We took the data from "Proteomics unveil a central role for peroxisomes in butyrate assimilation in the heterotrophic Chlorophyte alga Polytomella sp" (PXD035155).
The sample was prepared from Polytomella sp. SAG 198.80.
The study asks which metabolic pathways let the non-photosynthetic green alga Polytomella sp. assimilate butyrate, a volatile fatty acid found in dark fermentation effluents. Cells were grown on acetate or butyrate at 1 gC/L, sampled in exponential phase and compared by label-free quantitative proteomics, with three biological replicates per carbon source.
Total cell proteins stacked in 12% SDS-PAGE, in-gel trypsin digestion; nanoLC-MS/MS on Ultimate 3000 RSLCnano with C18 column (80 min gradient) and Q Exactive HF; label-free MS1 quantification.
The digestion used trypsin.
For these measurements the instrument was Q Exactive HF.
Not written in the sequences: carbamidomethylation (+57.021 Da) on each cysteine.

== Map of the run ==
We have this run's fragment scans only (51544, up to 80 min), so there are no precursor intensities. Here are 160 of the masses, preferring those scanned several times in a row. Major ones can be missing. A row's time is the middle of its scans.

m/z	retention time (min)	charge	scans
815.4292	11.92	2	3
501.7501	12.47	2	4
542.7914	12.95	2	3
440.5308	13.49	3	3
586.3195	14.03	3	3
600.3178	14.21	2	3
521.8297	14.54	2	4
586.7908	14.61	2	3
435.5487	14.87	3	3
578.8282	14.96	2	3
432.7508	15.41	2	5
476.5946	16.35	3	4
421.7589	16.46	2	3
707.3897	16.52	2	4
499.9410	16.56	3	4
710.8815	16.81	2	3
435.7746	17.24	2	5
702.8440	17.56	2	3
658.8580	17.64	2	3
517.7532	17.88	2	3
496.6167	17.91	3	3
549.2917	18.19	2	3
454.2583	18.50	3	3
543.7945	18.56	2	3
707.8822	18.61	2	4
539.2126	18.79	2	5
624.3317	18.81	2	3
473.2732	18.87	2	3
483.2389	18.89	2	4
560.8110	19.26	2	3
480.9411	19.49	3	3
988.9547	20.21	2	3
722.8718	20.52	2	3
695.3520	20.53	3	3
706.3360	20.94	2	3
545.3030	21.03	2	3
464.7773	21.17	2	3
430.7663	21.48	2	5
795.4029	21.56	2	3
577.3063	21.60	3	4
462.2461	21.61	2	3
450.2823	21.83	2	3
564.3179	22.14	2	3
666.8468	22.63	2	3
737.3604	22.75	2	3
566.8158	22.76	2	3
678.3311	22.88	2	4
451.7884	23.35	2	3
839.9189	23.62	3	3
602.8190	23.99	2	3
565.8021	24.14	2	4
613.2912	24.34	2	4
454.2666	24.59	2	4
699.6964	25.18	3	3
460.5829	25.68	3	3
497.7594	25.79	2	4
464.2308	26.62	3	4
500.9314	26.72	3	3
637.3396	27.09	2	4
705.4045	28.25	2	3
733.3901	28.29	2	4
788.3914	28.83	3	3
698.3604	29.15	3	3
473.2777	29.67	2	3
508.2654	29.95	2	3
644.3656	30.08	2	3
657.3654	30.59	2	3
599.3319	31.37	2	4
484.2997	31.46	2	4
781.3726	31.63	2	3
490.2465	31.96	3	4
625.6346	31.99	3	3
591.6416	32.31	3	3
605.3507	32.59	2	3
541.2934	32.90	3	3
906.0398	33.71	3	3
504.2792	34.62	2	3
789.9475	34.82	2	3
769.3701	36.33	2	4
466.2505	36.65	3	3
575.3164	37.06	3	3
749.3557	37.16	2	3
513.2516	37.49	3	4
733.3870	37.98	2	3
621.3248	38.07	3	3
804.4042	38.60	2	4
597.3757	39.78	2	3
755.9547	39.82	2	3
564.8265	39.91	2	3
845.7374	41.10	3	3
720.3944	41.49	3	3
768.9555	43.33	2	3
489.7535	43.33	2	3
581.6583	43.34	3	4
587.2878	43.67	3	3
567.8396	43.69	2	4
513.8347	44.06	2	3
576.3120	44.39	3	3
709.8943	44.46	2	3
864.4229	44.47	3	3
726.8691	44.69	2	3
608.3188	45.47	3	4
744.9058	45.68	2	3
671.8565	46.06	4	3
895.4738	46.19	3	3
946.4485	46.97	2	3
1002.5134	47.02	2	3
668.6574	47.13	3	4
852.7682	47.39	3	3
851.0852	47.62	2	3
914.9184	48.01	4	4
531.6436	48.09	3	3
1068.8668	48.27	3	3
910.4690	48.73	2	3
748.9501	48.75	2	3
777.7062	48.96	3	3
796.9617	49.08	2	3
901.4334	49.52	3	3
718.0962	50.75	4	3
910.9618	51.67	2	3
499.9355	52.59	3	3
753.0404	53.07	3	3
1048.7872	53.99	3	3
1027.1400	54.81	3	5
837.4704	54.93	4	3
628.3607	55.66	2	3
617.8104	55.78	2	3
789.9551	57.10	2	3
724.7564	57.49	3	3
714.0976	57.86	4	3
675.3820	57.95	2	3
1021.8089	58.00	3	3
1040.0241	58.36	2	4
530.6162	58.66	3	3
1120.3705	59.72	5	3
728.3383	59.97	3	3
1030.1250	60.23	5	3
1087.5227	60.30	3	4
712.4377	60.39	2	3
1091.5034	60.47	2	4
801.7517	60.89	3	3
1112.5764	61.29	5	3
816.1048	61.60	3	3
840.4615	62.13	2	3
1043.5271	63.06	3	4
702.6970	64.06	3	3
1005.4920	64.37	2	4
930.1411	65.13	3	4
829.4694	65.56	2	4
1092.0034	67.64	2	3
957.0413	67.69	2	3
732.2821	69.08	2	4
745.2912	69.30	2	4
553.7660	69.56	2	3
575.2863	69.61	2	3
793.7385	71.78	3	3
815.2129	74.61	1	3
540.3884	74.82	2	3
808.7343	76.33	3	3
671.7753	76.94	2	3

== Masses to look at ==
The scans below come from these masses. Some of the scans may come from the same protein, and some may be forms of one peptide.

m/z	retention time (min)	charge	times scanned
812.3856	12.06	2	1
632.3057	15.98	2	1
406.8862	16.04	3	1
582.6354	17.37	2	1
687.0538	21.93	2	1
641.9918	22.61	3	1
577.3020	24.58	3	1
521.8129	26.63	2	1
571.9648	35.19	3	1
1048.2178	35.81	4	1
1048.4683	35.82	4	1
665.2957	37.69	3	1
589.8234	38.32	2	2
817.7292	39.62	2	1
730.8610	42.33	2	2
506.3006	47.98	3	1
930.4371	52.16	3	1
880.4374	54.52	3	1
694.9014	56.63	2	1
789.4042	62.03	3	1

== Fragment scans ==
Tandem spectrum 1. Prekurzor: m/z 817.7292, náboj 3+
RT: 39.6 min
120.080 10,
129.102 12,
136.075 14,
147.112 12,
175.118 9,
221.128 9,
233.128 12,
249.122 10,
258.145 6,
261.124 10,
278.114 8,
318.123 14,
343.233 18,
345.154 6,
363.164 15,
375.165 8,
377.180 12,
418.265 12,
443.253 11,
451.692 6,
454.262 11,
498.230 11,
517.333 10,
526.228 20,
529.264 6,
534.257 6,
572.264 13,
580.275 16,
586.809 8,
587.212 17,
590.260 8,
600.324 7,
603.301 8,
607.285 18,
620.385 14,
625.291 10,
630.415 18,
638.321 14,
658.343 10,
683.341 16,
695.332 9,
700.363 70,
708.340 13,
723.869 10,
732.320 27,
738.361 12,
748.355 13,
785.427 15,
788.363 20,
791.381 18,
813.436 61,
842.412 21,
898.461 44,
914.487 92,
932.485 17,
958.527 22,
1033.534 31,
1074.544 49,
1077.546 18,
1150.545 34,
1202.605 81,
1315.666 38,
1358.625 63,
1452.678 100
Labelled peaks: 120.080: immonium F | 129.102: y(1)-H2O | 136.075: immonium Y | 147.112: y(1) | 221.128: a(2) | 249.122: b(2) | 278.114: internal YGG | 343.233: y(3) | 345.154: b(3)-H2O | 363.164: b(3) | 375.165: internal PYGG | 377.180: internal NYV | 454.262: y(4)-H2O | 498.230: a(4) | 526.228: b(4) | 607.285: b(5)-H2O | 625.291: b(5) | 683.341: y(6)-NH3 | 700.363: y(6) | 813.436: y(7) | 914.487: y(8) | 1077.546: y(9) | 1452.678: y(14)
Candidate: TFNYVIPYGGSSSYTINNEPVK at M+1
Estimated confidence: almost certain, 99%

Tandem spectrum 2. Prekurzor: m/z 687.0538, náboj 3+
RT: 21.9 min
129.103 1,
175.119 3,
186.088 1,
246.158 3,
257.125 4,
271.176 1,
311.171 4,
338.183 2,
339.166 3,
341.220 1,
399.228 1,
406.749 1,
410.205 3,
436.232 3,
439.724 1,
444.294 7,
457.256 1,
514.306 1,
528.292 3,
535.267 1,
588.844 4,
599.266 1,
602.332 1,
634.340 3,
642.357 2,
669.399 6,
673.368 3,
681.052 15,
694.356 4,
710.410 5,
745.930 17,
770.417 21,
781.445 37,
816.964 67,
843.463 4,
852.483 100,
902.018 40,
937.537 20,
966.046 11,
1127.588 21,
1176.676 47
Labelled peaks: 175.119: y(1) | 186.088: b(2) | 246.158: y(2) | 257.125: b(3) | 338.183: b(4)-H2O | 339.166: b(4)-NH3 | 410.205: b(5)-NH3 | 588.844: y(12)++ | 602.332: y(6) | 673.368: y(7) | 681.052: p-H2O+++ | 710.410: y(14)++ | 745.930: y(15)++ | 770.417: y(8) | 781.445: y(16)++ | 816.964: y(17)++ | 852.483: y(18)++ | 902.018: y(19)++ | 937.537: y(20)++ | 966.046: y(21)++ | 1176.676: y(12)
Candidate: QGAVAAAASRPPVIPAGVAEAR
Estimated confidence: almost certain, 99%

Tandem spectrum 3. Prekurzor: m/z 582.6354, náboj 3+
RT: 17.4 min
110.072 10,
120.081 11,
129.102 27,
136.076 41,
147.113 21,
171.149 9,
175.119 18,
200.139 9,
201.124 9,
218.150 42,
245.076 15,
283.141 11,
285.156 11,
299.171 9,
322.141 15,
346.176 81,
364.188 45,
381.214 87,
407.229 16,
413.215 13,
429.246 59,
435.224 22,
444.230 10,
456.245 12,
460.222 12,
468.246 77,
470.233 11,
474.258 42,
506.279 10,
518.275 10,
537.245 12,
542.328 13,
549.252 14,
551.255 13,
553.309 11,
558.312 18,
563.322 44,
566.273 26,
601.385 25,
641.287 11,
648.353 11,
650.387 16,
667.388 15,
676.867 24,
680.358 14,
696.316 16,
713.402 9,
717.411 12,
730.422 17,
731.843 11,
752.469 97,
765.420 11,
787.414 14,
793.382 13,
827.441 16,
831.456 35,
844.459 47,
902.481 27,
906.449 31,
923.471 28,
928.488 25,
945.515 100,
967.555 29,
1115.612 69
Labelled peaks: 175.119: y(1) | 200.139: y(3)-NH3++ | 285.156: internal GIN | 299.171: internal NAL | 407.229: y(7)-H2O++ | 558.312: y(10)++ | 601.385: y(5) | 648.353: y(12)-CH4SO++ | 680.358: y(12)++ | 713.402: y(6)-NH3 | 730.422: y(6) | 765.420: y(14)++ | 831.456: y(7) | 928.488: y(8)-NH3 | 945.515: y(8) | 1115.612: y(10)
Candidate: ESLGPM[Oxidation]GINTENALKR
Estimated confidence: almost certain, 99%

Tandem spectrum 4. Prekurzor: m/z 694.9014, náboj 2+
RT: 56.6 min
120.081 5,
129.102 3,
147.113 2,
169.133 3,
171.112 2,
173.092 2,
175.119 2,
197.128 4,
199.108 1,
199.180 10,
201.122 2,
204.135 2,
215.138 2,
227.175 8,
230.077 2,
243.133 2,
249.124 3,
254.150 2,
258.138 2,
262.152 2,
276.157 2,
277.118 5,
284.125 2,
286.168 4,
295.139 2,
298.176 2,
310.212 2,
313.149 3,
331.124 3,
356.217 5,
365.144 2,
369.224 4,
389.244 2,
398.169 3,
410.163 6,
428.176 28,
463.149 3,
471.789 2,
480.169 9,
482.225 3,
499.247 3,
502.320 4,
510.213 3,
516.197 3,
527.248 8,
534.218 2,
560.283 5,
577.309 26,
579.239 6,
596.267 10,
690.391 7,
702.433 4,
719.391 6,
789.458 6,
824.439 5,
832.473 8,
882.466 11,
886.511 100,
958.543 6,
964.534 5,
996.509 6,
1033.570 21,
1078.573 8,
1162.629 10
Labelled peaks: 120.081: immonium F | 169.133: internal PV-CO | 175.119: y(1) | 197.128: internal PV | 199.180: a(2) | 215.138: internal LE-CO | 227.175: b(2) | 243.133: internal LE | 249.124: internal EF-CO | 277.118: internal EF | 298.176: internal IPS | 310.212: internal PVI | 356.217: b(3) | 560.283: y(5)-NH3 | 577.309: y(5) | 690.391: y(6) | 789.458: y(7) | 886.511: y(8) | 1033.570: y(9) | 1162.629: y(10)
Candidate: LLEFPVIPSFAR
Estimated confidence: almost certain, 99%

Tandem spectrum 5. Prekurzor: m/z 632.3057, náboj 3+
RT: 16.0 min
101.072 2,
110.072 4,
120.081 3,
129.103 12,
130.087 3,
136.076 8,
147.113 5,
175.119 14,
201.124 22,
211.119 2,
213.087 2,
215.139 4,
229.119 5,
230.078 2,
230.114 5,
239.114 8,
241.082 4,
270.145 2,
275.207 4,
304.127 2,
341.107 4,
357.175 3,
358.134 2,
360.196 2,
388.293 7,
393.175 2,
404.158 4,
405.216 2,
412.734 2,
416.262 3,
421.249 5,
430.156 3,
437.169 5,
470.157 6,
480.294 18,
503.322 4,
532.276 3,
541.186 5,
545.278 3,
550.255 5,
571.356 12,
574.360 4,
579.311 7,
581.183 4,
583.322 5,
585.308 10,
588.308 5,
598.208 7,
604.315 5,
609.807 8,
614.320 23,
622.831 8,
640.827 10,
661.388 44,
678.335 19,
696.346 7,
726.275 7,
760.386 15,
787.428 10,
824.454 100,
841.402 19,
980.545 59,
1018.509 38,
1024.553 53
Labelled peaks: 101.072: immonium Q | 129.103: y(1)-H2O | 130.087: y(1)-NH3 | 136.076: immonium Y | 147.113: y(1) | 201.124: a(2) | 229.119: b(2) | 230.078: internal N[Deamidated]GG | 275.207: y(2) | 357.175: b(3) | 388.293: y(3) | 412.734: y(7)++ | 437.169: internal YSAD | 503.322: y(4) | 574.360: y(5) | 583.322: y(12)++ | 640.827: y(13)++ | 661.388: y(6) | 696.346: y(14)-H2O++ | 824.454: y(7) | 980.545: y(9)
Candidate: DLQEEN[Deamidated]GGAGVYSADLKK
Estimated confidence: highly likely, 90%

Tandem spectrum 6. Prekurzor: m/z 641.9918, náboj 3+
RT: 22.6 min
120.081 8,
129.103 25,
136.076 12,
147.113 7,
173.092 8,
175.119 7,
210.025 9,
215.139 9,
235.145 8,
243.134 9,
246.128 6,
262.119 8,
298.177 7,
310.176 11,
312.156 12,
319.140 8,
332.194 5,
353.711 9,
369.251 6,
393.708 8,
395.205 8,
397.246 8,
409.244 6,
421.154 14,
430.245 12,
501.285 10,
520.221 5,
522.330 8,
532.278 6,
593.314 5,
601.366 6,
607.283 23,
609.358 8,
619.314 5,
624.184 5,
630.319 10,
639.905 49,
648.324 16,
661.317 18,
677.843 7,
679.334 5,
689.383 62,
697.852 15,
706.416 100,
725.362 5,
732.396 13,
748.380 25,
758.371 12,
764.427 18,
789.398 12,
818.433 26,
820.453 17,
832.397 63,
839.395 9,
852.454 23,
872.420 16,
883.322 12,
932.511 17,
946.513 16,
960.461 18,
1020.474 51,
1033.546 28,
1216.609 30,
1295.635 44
Labelled peaks: 120.081: immonium F | 129.103: y(1)-H2O | 147.113: y(1) | 173.092: a(2) | 532.278: y(15)+++ | 648.324: y(12)++ | 689.383: y(7) | 697.852: y(13)++ | 748.380: y(14)++ | 789.398: y(15)-NH3++ | 818.433: y(8) | 946.513: y(9) | 1033.546: y(10) | 1295.635: y(12)
Candidate: AEEVTVDFSKEPSASSLK
Estimated confidence: highly likely, 90%

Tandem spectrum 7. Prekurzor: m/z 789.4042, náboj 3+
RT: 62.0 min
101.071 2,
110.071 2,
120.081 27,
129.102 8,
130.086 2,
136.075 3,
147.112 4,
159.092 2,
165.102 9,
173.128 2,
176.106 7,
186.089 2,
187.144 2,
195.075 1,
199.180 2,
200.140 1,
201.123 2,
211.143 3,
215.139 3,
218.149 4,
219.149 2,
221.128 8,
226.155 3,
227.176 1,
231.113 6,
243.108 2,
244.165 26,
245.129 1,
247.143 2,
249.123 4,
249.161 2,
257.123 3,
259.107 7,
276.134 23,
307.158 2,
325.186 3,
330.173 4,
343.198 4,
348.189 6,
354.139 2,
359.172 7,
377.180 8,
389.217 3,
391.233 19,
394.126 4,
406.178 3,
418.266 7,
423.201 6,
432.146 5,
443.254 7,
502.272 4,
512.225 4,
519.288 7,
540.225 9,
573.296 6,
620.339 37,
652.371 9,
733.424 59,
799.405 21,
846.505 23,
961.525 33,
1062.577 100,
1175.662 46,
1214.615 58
Labelled peaks: 101.071: immonium Q | 120.081: immonium F | 129.102: y(1)-H2O | 130.086: y(1)-NH3 | 147.112: y(1) | 159.092: immonium W | 187.144: internal LT-CO | 199.180: internal IL-CO | 215.139: internal LT | 221.128: a(2) | 226.155: y(2)-H2O | 227.176: internal IL | 231.113: b(2)-H2O | 243.108: internal QN | 244.165: y(2) | 245.129: internal FP | 249.123: b(2) | 257.123: internal QQ | 276.134: internal QF | 325.186: internal LTQ-H2O | 343.198: internal LTQ | 359.172: b(3)-H2O | 377.180: b(3) | 391.233: y(3) | 519.288: y(4) | 620.339: y(5) | 733.424: y(6) | 846.505: y(7) | 961.525: y(8) | 1062.577: y(9) | 1175.662: y(10)
Candidate: FTQQNWEEKLTDILTQFPK
Estimated confidence: almost certain, 99%

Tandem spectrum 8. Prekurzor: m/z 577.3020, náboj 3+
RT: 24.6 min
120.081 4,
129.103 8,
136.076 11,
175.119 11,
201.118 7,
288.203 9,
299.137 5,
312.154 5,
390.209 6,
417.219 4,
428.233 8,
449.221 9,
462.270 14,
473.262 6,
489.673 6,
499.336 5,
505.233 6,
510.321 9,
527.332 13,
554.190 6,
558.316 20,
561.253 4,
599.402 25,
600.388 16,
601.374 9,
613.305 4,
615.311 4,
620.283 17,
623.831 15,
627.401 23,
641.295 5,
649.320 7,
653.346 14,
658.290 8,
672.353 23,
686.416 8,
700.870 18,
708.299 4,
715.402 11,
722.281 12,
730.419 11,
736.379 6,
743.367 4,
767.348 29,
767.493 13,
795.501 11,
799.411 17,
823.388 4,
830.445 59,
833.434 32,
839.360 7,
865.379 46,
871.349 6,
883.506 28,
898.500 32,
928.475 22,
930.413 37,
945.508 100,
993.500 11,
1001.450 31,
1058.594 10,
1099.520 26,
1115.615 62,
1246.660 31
Relative to scan 3, this peptide measures about 16.00 Da lighter. The peaks in common include scan 3's y(1), y(5), y(6), y(8), y(10) and y(10)++. Shifted by that mass, divided by the ion's charge: scan 3's y(12)++ to 672.353.
Labelled peaks: 175.119: y(1) | 312.154: b(3)-H2O | 473.262: y(8)++ | 558.316: y(10)++ | 601.374: y(5) | 615.311: y(11)-NH3++ | 623.831: y(11)++ | 672.353: y(12)++ | 700.870: y(13)++ | 730.419: y(6) | 928.475: y(8)-NH3 | 945.508: y(8) | 1058.594: y(9) | 1115.615: y(10) | 1246.660: y(11)
Candidate: ESLGPMGINTENALKR
Estimated confidence: almost certain, 99%

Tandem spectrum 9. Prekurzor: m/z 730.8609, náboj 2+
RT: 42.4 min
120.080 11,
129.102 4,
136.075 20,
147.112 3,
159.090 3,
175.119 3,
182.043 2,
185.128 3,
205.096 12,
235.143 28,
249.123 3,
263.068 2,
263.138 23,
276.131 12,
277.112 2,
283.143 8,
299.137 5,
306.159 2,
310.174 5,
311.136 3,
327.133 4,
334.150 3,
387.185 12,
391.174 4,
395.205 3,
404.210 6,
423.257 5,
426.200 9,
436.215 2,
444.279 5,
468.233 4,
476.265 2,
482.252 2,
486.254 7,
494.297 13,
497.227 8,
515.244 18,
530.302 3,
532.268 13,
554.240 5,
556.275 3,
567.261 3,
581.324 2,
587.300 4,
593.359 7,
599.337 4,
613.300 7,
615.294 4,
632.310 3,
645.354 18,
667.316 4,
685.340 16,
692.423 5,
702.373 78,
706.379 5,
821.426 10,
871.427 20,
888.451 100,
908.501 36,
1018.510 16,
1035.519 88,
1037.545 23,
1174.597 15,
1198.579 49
Labelled peaks: 120.080: immonium F | 129.102: y(1)-H2O | 136.075: immonium Y | 147.112: y(1) | 159.090: immonium W | 235.143: a(2) | 263.138: b(2) | 283.143: internal YF-CO | 299.137: internal YY-CO | 311.136: internal YF | 327.133: internal YY | 387.185: y(3)-NH3 | 391.174: internal FWG | 404.210: y(3) | 426.200: b(3) | 436.215: y(7)-NH3++ | 515.244: y(4)-NH3 | 532.268: y(4) | 554.240: internal YFWG | 645.354: y(5) | 702.373: y(6) | 871.427: y(7)-NH3 | 888.451: y(7) | 1035.519: y(8) | 1198.579: y(9)
Candidate: VYYFWGLQQEK
Estimated confidence: almost certain, 99%

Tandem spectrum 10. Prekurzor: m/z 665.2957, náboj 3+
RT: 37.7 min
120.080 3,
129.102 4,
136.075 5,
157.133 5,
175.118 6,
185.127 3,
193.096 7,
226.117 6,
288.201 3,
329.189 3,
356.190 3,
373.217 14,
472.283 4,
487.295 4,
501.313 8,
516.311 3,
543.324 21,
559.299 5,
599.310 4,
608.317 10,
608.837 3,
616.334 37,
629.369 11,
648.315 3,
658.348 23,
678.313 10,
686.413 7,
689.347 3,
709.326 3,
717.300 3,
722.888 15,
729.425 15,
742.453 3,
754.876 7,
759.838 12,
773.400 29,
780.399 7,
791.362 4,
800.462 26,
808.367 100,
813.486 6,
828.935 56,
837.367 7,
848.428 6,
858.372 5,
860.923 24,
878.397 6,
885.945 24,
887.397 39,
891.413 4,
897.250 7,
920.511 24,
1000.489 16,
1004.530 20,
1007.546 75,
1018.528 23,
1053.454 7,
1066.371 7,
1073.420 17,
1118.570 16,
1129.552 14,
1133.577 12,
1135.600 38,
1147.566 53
Labelled peaks: 120.080: immonium F | 136.075: immonium Y | 175.118: y(1) | 193.096: a(2) | 356.190: y(3)-NH3 | 373.217: y(3) | 472.283: y(4) | 543.324: y(5) | 658.348: y(6) | 678.313: y(12)++ | 759.838: y(13)++ | 808.367: y(14)++ | 878.397: y(16)-H2O++ | 887.397: y(16)++ | 1000.489: y(9)
Candidate: GYGTPYGFENLDDAVPTR, carrying a sodium ion in place of a proton (+21.982 Da) at an undetermined site
Estimated confidence: highly likely, 90%

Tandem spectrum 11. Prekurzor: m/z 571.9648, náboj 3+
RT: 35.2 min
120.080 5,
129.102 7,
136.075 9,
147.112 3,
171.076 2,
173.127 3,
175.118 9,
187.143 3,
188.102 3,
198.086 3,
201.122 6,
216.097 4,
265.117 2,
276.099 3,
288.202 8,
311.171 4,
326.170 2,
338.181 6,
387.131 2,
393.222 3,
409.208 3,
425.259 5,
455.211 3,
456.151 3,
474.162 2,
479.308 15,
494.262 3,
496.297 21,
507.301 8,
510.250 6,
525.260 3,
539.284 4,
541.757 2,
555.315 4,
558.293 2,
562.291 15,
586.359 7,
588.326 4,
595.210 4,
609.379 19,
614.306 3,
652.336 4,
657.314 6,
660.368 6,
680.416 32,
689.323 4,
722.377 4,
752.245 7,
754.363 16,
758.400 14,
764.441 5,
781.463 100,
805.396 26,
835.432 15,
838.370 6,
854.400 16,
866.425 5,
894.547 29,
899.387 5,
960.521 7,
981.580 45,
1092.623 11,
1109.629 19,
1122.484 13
Labelled peaks: 173.127: internal SI-CO | 175.118: y(1) | 188.102: a(2) | 198.086: b(2)-H2O | 201.122: internal SI | 216.097: b(2) | 276.099: internal M[Oxidation]Q | 288.202: y(2) | 311.171: b(3)-H2O | 393.222: internal ALAH | 425.259: y(3) | 496.297: y(4) | 609.379: y(5) | 680.416: y(6) | 764.441: y(7)-NH3 | 781.463: y(7) | 894.547: y(8) | 981.580: y(9) | 1109.629: y(10)
Candidate: NTIEM[Oxidation]QSITALAHLR
Estimated confidence: almost certain, 99%

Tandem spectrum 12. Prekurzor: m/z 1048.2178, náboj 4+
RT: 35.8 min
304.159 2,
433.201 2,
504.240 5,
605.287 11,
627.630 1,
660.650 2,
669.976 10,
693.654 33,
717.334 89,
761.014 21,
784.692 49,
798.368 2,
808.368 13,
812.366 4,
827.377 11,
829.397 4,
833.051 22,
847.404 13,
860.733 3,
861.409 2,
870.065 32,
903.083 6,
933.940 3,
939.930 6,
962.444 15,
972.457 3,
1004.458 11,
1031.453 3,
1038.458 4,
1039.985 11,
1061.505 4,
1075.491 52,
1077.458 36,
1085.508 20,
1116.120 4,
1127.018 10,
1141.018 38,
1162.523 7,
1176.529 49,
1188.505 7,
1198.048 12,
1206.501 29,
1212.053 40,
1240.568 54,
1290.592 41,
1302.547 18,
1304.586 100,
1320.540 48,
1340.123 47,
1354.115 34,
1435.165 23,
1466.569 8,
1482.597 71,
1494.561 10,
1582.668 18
Labelled peaks: 304.159: y(2) | 433.201: y(3) | 504.240: y(4) | 605.287: y(5) | 669.976: b(16)+++ | 693.654: b(17)+++ | 717.334: b(18)+++ | 761.014: b(19)+++ | 784.692: b(20)+++ | 798.368: b(13)-NH3++ | 808.368: b(21)+++ | 827.377: b(22)+++ | 829.397: y(7)-H2O | 847.404: y(7) | 870.065: b(23)+++ | 903.083: b(24)+++ | 939.930: b(15)++ | 962.444: y(8) | 1004.458: b(16)++ | 1031.453: b(17)-NH3++ | 1038.458: b(27)+++ | 1039.985: b(17)++ | 1075.491: b(18)++ | 1077.458: y(9) | 1085.508: b(9) | 1141.018: b(19)++ | 1176.529: b(20)++ | 1188.505: y(10)-H2O | 1206.501: y(10) | 1212.053: b(21)++ | 1240.568: b(22)++ | 1302.547: y(11)-H2O | 1304.586: b(23)++ | 1320.540: y(11) | 1354.115: b(24)++ | 1466.569: y(12)-NH3 | 1582.668: y(13)
Candidate: LAELEREEDELEREHEAAMAAGQVYNEDDELTAEER
Estimated confidence: almost certain, 99%

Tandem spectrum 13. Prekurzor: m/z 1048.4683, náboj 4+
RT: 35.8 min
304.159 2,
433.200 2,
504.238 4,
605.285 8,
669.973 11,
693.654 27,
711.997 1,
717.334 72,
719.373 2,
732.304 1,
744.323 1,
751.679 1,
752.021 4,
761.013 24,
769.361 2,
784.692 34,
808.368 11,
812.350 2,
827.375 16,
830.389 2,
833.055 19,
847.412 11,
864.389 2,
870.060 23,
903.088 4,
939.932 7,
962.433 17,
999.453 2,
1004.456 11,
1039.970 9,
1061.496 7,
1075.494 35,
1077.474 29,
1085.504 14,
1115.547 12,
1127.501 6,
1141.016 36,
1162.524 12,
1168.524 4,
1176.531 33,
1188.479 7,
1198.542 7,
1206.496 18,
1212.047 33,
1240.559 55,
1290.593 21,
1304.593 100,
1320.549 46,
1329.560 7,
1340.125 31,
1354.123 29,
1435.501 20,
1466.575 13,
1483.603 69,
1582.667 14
Labelled peaks: 304.159: y(2) | 433.200: y(3) | 504.238: y(4) | 605.285: y(5) | 669.973: b(16)+++ | 693.654: b(17)+++ | 717.334: b(18)+++ | 761.013: b(19)+++ | 784.692: b(20)+++ | 808.368: b(21)+++ | 827.375: b(22)+++ | 830.389: y(7)-NH3 | 847.412: y(7) | 870.060: b(23)+++ | 903.088: b(24)+++ | 939.932: b(15)++ | 962.433: y(8) | 1004.456: b(16)++ | 1039.970: b(17)++ | 1075.494: b(18)++ | 1077.474: y(9) | 1085.504: b(9) | 1141.016: b(19)++ | 1176.531: b(20)++ | 1188.479: y(10)-H2O | 1206.496: y(10) | 1212.047: b(21)++ | 1240.559: b(22)++ | 1304.593: b(23)++ | 1320.549: y(11) | 1354.123: b(24)++ | 1466.575: y(12)-NH3 | 1483.603: y(12) | 1582.667: y(13)
Candidate: LAELEREEDELEREHEAAMAAGQVYNEDDELTAEER at M+1
Estimated confidence: almost certain, 98%

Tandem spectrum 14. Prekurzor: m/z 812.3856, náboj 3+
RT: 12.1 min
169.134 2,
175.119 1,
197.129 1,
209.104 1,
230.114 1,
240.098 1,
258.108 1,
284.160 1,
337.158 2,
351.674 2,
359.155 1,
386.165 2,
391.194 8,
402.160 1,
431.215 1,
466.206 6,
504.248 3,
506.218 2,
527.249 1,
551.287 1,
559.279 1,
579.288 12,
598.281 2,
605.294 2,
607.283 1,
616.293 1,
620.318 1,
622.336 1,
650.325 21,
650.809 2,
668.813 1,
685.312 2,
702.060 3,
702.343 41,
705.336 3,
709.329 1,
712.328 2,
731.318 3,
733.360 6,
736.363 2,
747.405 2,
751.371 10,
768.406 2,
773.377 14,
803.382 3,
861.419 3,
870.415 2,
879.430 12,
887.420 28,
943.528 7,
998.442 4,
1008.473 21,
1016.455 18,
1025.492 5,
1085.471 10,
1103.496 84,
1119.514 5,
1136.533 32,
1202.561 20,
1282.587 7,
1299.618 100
Labelled peaks: 169.134: internal PV-CO | 175.119: y(1) | 197.129: internal PV | 209.104: b(2) | 230.114: internal TQ | 240.098: internal QE-H2O | 258.108: internal QE | 284.160: internal PVS | 337.158: b(3) | 351.674: y(6)++ | 359.155: internal TQE | 386.165: internal QEQ | 391.194: y(3) | 402.160: internal SENA | 431.215: b(8)-H2O++ | 466.206: b(4) | 506.218: y(4) | 527.249: internal PVSEN | 579.288: b(5) | 598.281: internal PVSENA | 605.294: y(5) | 650.325: b(6) | 685.312: y(6)-NH3 | 702.343: y(6) | 705.336: y(13)-H2O++ | 733.360: b(7)-H2O | 751.371: b(7) | 773.377: y(7) | 861.419: b(8)-H2O | 879.430: b(8) | 887.420: y(8) | 1008.473: b(9) | 1016.455: y(9) | 1103.496: y(10) | 1119.514: b(10)-NH3 | 1136.533: b(10) | 1202.561: y(11) | 1282.587: y(12)-NH3 | 1299.618: y(12)
Candidate: AHQELATQEQPVSENAPVDSER
Estimated confidence: almost certain, 99%

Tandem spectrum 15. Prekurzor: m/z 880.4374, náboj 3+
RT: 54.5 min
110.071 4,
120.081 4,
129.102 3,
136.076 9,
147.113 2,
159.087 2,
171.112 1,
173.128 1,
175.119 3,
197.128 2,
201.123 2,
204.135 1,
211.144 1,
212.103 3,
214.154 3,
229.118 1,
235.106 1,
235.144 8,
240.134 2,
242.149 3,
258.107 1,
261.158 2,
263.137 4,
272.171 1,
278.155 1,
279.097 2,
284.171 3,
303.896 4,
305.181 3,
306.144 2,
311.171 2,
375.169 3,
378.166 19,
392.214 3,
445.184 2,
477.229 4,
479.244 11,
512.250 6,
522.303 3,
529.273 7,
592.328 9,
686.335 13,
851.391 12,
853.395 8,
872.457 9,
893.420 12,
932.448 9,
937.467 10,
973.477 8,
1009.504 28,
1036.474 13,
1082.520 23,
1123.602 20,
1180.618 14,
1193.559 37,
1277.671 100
Labelled peaks: 110.071: immonium H | 120.081: immonium F | 129.102: y(1)-H2O | 136.076: immonium Y | 147.113: y(1) | 173.128: internal VT-CO | 201.123: internal VT | 204.135: y(2) | 212.103: internal PGG | 235.144: a(2) | 261.158: internal FL | 263.137: b(2) | 279.097: internal YD | 305.181: y(3) | 378.166: b(3) | 392.214: y(4) | 477.229: b(4) | 479.244: y(5) | 592.328: y(6) | 1123.602: y(11) | 1180.618: y(12) | 1277.671: y(13)
Candidate: VYDVTEFLEEHPGGFDVIISSTGK
Estimated confidence: almost certain, 99%

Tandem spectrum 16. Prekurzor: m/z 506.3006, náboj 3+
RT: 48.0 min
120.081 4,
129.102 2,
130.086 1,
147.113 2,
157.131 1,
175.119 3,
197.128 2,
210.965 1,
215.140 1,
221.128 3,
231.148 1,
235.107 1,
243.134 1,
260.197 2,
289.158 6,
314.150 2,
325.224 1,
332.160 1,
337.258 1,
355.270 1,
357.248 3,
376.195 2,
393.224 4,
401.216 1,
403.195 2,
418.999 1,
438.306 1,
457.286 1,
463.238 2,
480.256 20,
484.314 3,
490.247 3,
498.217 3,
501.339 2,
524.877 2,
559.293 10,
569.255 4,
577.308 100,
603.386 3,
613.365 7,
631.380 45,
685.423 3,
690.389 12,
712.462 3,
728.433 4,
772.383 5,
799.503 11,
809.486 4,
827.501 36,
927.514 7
Compared with scan 4, this peptide measures about 128.09 Da heavier. Recurring here: that scan's y(1), y(5) and y(6). Moved by the same mass: scan 4's b(2) to 355.270 (b(3) here), b(3) to 484.314 (b(4) here).
Labelled peaks: 120.081: immonium F | 175.119: y(1) | 197.128: internal PV | 215.140: internal LE-CO | 235.107: internal SF | 243.134: internal LE | 289.158: y(5)++ | 314.150: internal PSF-H2O | 332.160: internal PSF | 337.258: b(3)-H2O | 355.270: b(3) | 376.195: y(3)-NH3 | 393.224: y(3) | 403.195: internal PSFA | 480.256: y(4) | 484.314: b(4) | 559.293: y(5)-H2O | 577.308: y(5) | 603.386: a(5) | 613.365: b(5)-H2O | 631.380: b(5) | 690.389: y(6) | 728.433: b(6) | 799.503: a(7) | 809.486: b(7)-H2O | 827.501: b(7)
Candidate: KLLEFPVIPSFAR
Estimated confidence: almost certain, 99%

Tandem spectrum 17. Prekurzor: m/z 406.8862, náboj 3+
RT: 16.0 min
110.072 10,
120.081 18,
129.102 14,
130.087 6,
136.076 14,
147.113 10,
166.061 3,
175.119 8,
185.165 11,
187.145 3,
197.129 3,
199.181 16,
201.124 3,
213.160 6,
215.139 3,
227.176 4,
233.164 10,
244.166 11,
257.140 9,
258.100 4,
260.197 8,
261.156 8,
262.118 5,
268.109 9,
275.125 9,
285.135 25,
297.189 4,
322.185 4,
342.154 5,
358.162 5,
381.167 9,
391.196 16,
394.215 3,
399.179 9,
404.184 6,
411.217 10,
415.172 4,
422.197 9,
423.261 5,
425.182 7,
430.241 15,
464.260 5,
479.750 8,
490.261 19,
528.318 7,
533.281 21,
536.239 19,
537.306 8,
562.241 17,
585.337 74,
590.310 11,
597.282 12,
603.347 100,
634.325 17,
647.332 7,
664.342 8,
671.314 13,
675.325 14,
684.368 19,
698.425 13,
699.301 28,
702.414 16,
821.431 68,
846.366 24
Labelled peaks: 110.072: immonium H | 120.081: immonium F | 129.102: y(1)-H2O | 130.087: y(1)-NH3 | 136.076: immonium Y | 147.113: y(1) | 233.164: a(2) | 260.197: y(2) | 261.156: b(2) | 391.196: internal NYL | 399.179: internal HFN | 411.217: y(6)++ | 422.197: internal FHH | 423.261: y(3) | 425.182: internal FNY | 479.750: y(7)++ | 536.239: internal HHFN | 537.306: y(4) | 562.241: internal HFNY | 664.342: b(5)-H2O | 684.368: y(5) | 821.431: y(6)
Candidate: LFHHFNYLK
Estimated confidence: almost certain, 99%

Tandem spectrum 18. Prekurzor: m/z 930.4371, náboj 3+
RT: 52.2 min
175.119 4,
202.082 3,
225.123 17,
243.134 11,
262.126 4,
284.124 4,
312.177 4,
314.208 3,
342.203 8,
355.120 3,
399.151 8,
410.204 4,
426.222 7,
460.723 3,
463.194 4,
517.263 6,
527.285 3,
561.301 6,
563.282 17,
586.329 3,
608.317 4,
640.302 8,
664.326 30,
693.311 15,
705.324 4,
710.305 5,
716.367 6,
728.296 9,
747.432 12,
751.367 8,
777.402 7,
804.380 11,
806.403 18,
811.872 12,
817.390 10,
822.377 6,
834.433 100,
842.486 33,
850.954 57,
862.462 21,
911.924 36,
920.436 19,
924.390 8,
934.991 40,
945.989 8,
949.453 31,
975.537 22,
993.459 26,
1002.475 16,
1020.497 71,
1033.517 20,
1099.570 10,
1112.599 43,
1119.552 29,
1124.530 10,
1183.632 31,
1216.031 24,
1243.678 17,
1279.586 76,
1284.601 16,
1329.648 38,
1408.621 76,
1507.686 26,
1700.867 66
Labelled peaks: 175.119: y(1) | 202.082: internal NS | 225.123: b(2)-H2O | 243.134: b(2) | 312.177: y(2) | 314.208: a(3) | 342.203: b(3) | 426.222: y(3) | 463.194: internal NSNF | 563.282: y(4) | 640.302: y(11)++ | 664.326: y(5) | 777.402: y(6) | 804.380: b(7) | 811.872: y(14)++ | 817.390: y(7)-NH3 | 834.433: y(7) | 911.924: y(16)++ | 949.453: y(8) | 993.459: y(17)++ | 1002.475: y(9)-H2O | 1020.497: y(9) | 1119.552: y(10) | 1216.031: y(21)-NH3++ | 1279.586: y(11) | 1408.621: y(12) | 1507.686: y(13)
Candidate: [Acetyl]-SLVNSNFYSIDVECVADGITHNHR
Estimated confidence: almost certain, 99%

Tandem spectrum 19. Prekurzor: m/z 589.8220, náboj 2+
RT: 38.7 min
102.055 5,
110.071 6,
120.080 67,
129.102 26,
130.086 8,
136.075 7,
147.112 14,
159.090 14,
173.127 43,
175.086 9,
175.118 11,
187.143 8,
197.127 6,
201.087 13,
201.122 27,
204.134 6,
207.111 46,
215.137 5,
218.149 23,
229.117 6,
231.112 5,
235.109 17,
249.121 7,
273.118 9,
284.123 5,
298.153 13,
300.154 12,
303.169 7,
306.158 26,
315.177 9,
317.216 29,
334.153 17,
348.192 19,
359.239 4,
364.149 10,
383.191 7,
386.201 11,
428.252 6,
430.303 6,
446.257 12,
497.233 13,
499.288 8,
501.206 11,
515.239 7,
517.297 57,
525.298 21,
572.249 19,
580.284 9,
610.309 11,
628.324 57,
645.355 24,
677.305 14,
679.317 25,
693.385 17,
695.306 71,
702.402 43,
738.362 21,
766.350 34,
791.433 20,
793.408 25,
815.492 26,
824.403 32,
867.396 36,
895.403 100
Labelled peaks: 102.055: immonium E | 120.080: immonium F | 129.102: y(1)-H2O | 130.086: y(1)-NH3 | 147.112: y(1) | 204.134: y(2) | 207.111: a(2) | 235.109: b(2) | 273.118: internal SNA | 317.216: y(3) | 364.149: b(3) | 386.201: internal LSNA | 430.303: y(4) | 702.402: y(7) | 815.492: y(8)
Candidate: SFELSNALLGK
Estimated confidence: highly likely, 95%

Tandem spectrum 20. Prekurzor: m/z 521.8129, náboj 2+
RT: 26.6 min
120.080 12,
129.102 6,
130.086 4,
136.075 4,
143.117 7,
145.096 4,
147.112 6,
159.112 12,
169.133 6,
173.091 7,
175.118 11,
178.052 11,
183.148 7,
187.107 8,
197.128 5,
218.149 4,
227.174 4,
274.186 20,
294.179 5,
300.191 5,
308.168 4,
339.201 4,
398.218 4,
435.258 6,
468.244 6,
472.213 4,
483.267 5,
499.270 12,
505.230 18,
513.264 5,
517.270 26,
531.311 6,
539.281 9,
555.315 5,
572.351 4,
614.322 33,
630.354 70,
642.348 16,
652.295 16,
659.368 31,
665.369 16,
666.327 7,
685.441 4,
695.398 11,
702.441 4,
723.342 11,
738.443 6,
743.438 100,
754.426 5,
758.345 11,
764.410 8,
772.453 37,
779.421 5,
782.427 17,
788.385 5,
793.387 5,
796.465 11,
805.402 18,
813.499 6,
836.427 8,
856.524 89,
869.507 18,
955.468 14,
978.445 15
Labelled peaks: 129.102: y(1)-H2O | 130.086: y(1)-NH3 | 143.117: a(2) | 147.112: y(1) | 218.149: y(2) | 435.258: y(8)++ | 531.311: y(5) | 642.348: y(6)-NH3 | 659.368: y(6) | 772.453: y(7) | 869.507: y(8)
Candidate: GIPLQEALAK at M+3
Estimated confidence: almost certain, 99%

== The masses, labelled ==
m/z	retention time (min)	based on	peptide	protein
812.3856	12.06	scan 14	AHQELATQEQPVSENAPVDSER	Kinesin-like protein (A0A7S0UPB0)
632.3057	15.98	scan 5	DLQEEN[Deamidated]GGAGVYSADLKK	OBG-type G domain-containing protein (A0A7S0YNC4)
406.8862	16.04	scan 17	LFHHFNYLK	Exonuclease domain-containing protein (A0A7S0YR66)
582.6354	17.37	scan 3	ESLGPM[Oxidation]GINTENALKR	OBG-type G domain-containing protein (A0A7S0YNC4)
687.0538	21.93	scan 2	QGAVAAAASRPPVIPAGVAEAR	OBG-type G domain-containing protein (A0A7S0YNC4)
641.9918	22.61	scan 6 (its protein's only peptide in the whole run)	AEEVTVDFSKEPSASSLK	Uncharacterized protein (A0A7S0YCV7) (rests on one peptide)
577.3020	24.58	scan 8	ESLGPMGINTENALKR	OBG-type G domain-containing protein (A0A7S0YNC4)
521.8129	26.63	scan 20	GIPLQEALAK at M+3	Exonuclease domain-containing protein (A0A7S0YR66)
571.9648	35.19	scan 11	NTIEM[Oxidation]QSITALAHLR	OBG-type G domain-containing protein (A0A7S0YNC4)
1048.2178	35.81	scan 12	LAELEREEDELEREHEAAMAAGQVYNEDDELTAEER	OBG-type G domain-containing protein (A0A7S0YNC4)
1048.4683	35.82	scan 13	LAELEREEDELEREHEAAMAAGQVYNEDDELTAEER at M+1	OBG-type G domain-containing protein (A0A7S0YNC4)
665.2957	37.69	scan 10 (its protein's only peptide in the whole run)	GYGTPYGFENLDDAVPTR + a sodium ion in place of a proton (+21.982 Da) (site open)	Uncharacterized protein (A0A7S0YCV7) (rests on one peptide)
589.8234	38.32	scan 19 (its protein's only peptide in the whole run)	SFELSNALLGK	PIK-related kinase FAT domain-containing protein (A0A7S0V300) (rests on one peptide)
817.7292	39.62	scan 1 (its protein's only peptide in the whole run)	TFNYVIPYGGSSSYTINNEPVK at M+1	Uncharacterized protein (A0A7S0YCV7) (rests on one peptide)
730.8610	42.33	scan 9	VYYFWGLQQEK	Tim44-like domain-containing protein (A0A7S0UX04)
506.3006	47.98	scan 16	KLLEFPVIPSFAR	Exonuclease domain-containing protein (A0A7S0YR66)
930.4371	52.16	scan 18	[Acetyl]-SLVNSNFYSIDVECVADGITHNHR	Exonuclease domain-containing protein (A0A7S0YR66)
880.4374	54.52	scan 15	VYDVTEFLEEHPGGFDVIISSTGK	Cytochrome b5 heme-binding domain-containing protein (A0A7S0VAG2)
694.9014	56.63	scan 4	LLEFPVIPSFAR	Exonuclease domain-containing protein (A0A7S0YR66)
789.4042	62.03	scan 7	FTQQNWEEKLTDILTQFPK	OBG-type G domain-containing protein (A0A7S0YNC4)

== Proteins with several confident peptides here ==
- Scans 1, 6 and 10: 3 peptides of Uncharacterized protein (PPAR00522_LOCUS5810, A0A7S0YCV7, Polytomella parva). These scans cover residues 2-41 and 179-196 of its 206 residues.
- Scans 2, 3, 5, 7, 8, 11, 12 and 13: 6 peptides of OBG-type G domain-containing protein (PPAR00522_LOCUS17505, A0A7S0YNC4, Polytomella parva). These scans cover residues 23-41, 204-218, 357-378, 392-409, 444-479 and 526-541 of its 661 residues.
- Scans 4, 16, 17, 18 and 20: 5 peptides of Exonuclease domain-containing protein (PPAR00522_LOCUS16732, A0A7S0YR66, Polytomella parva). These scans cover residues 2-25, 70-79, 164-172 and 184-196 of its 220 residues.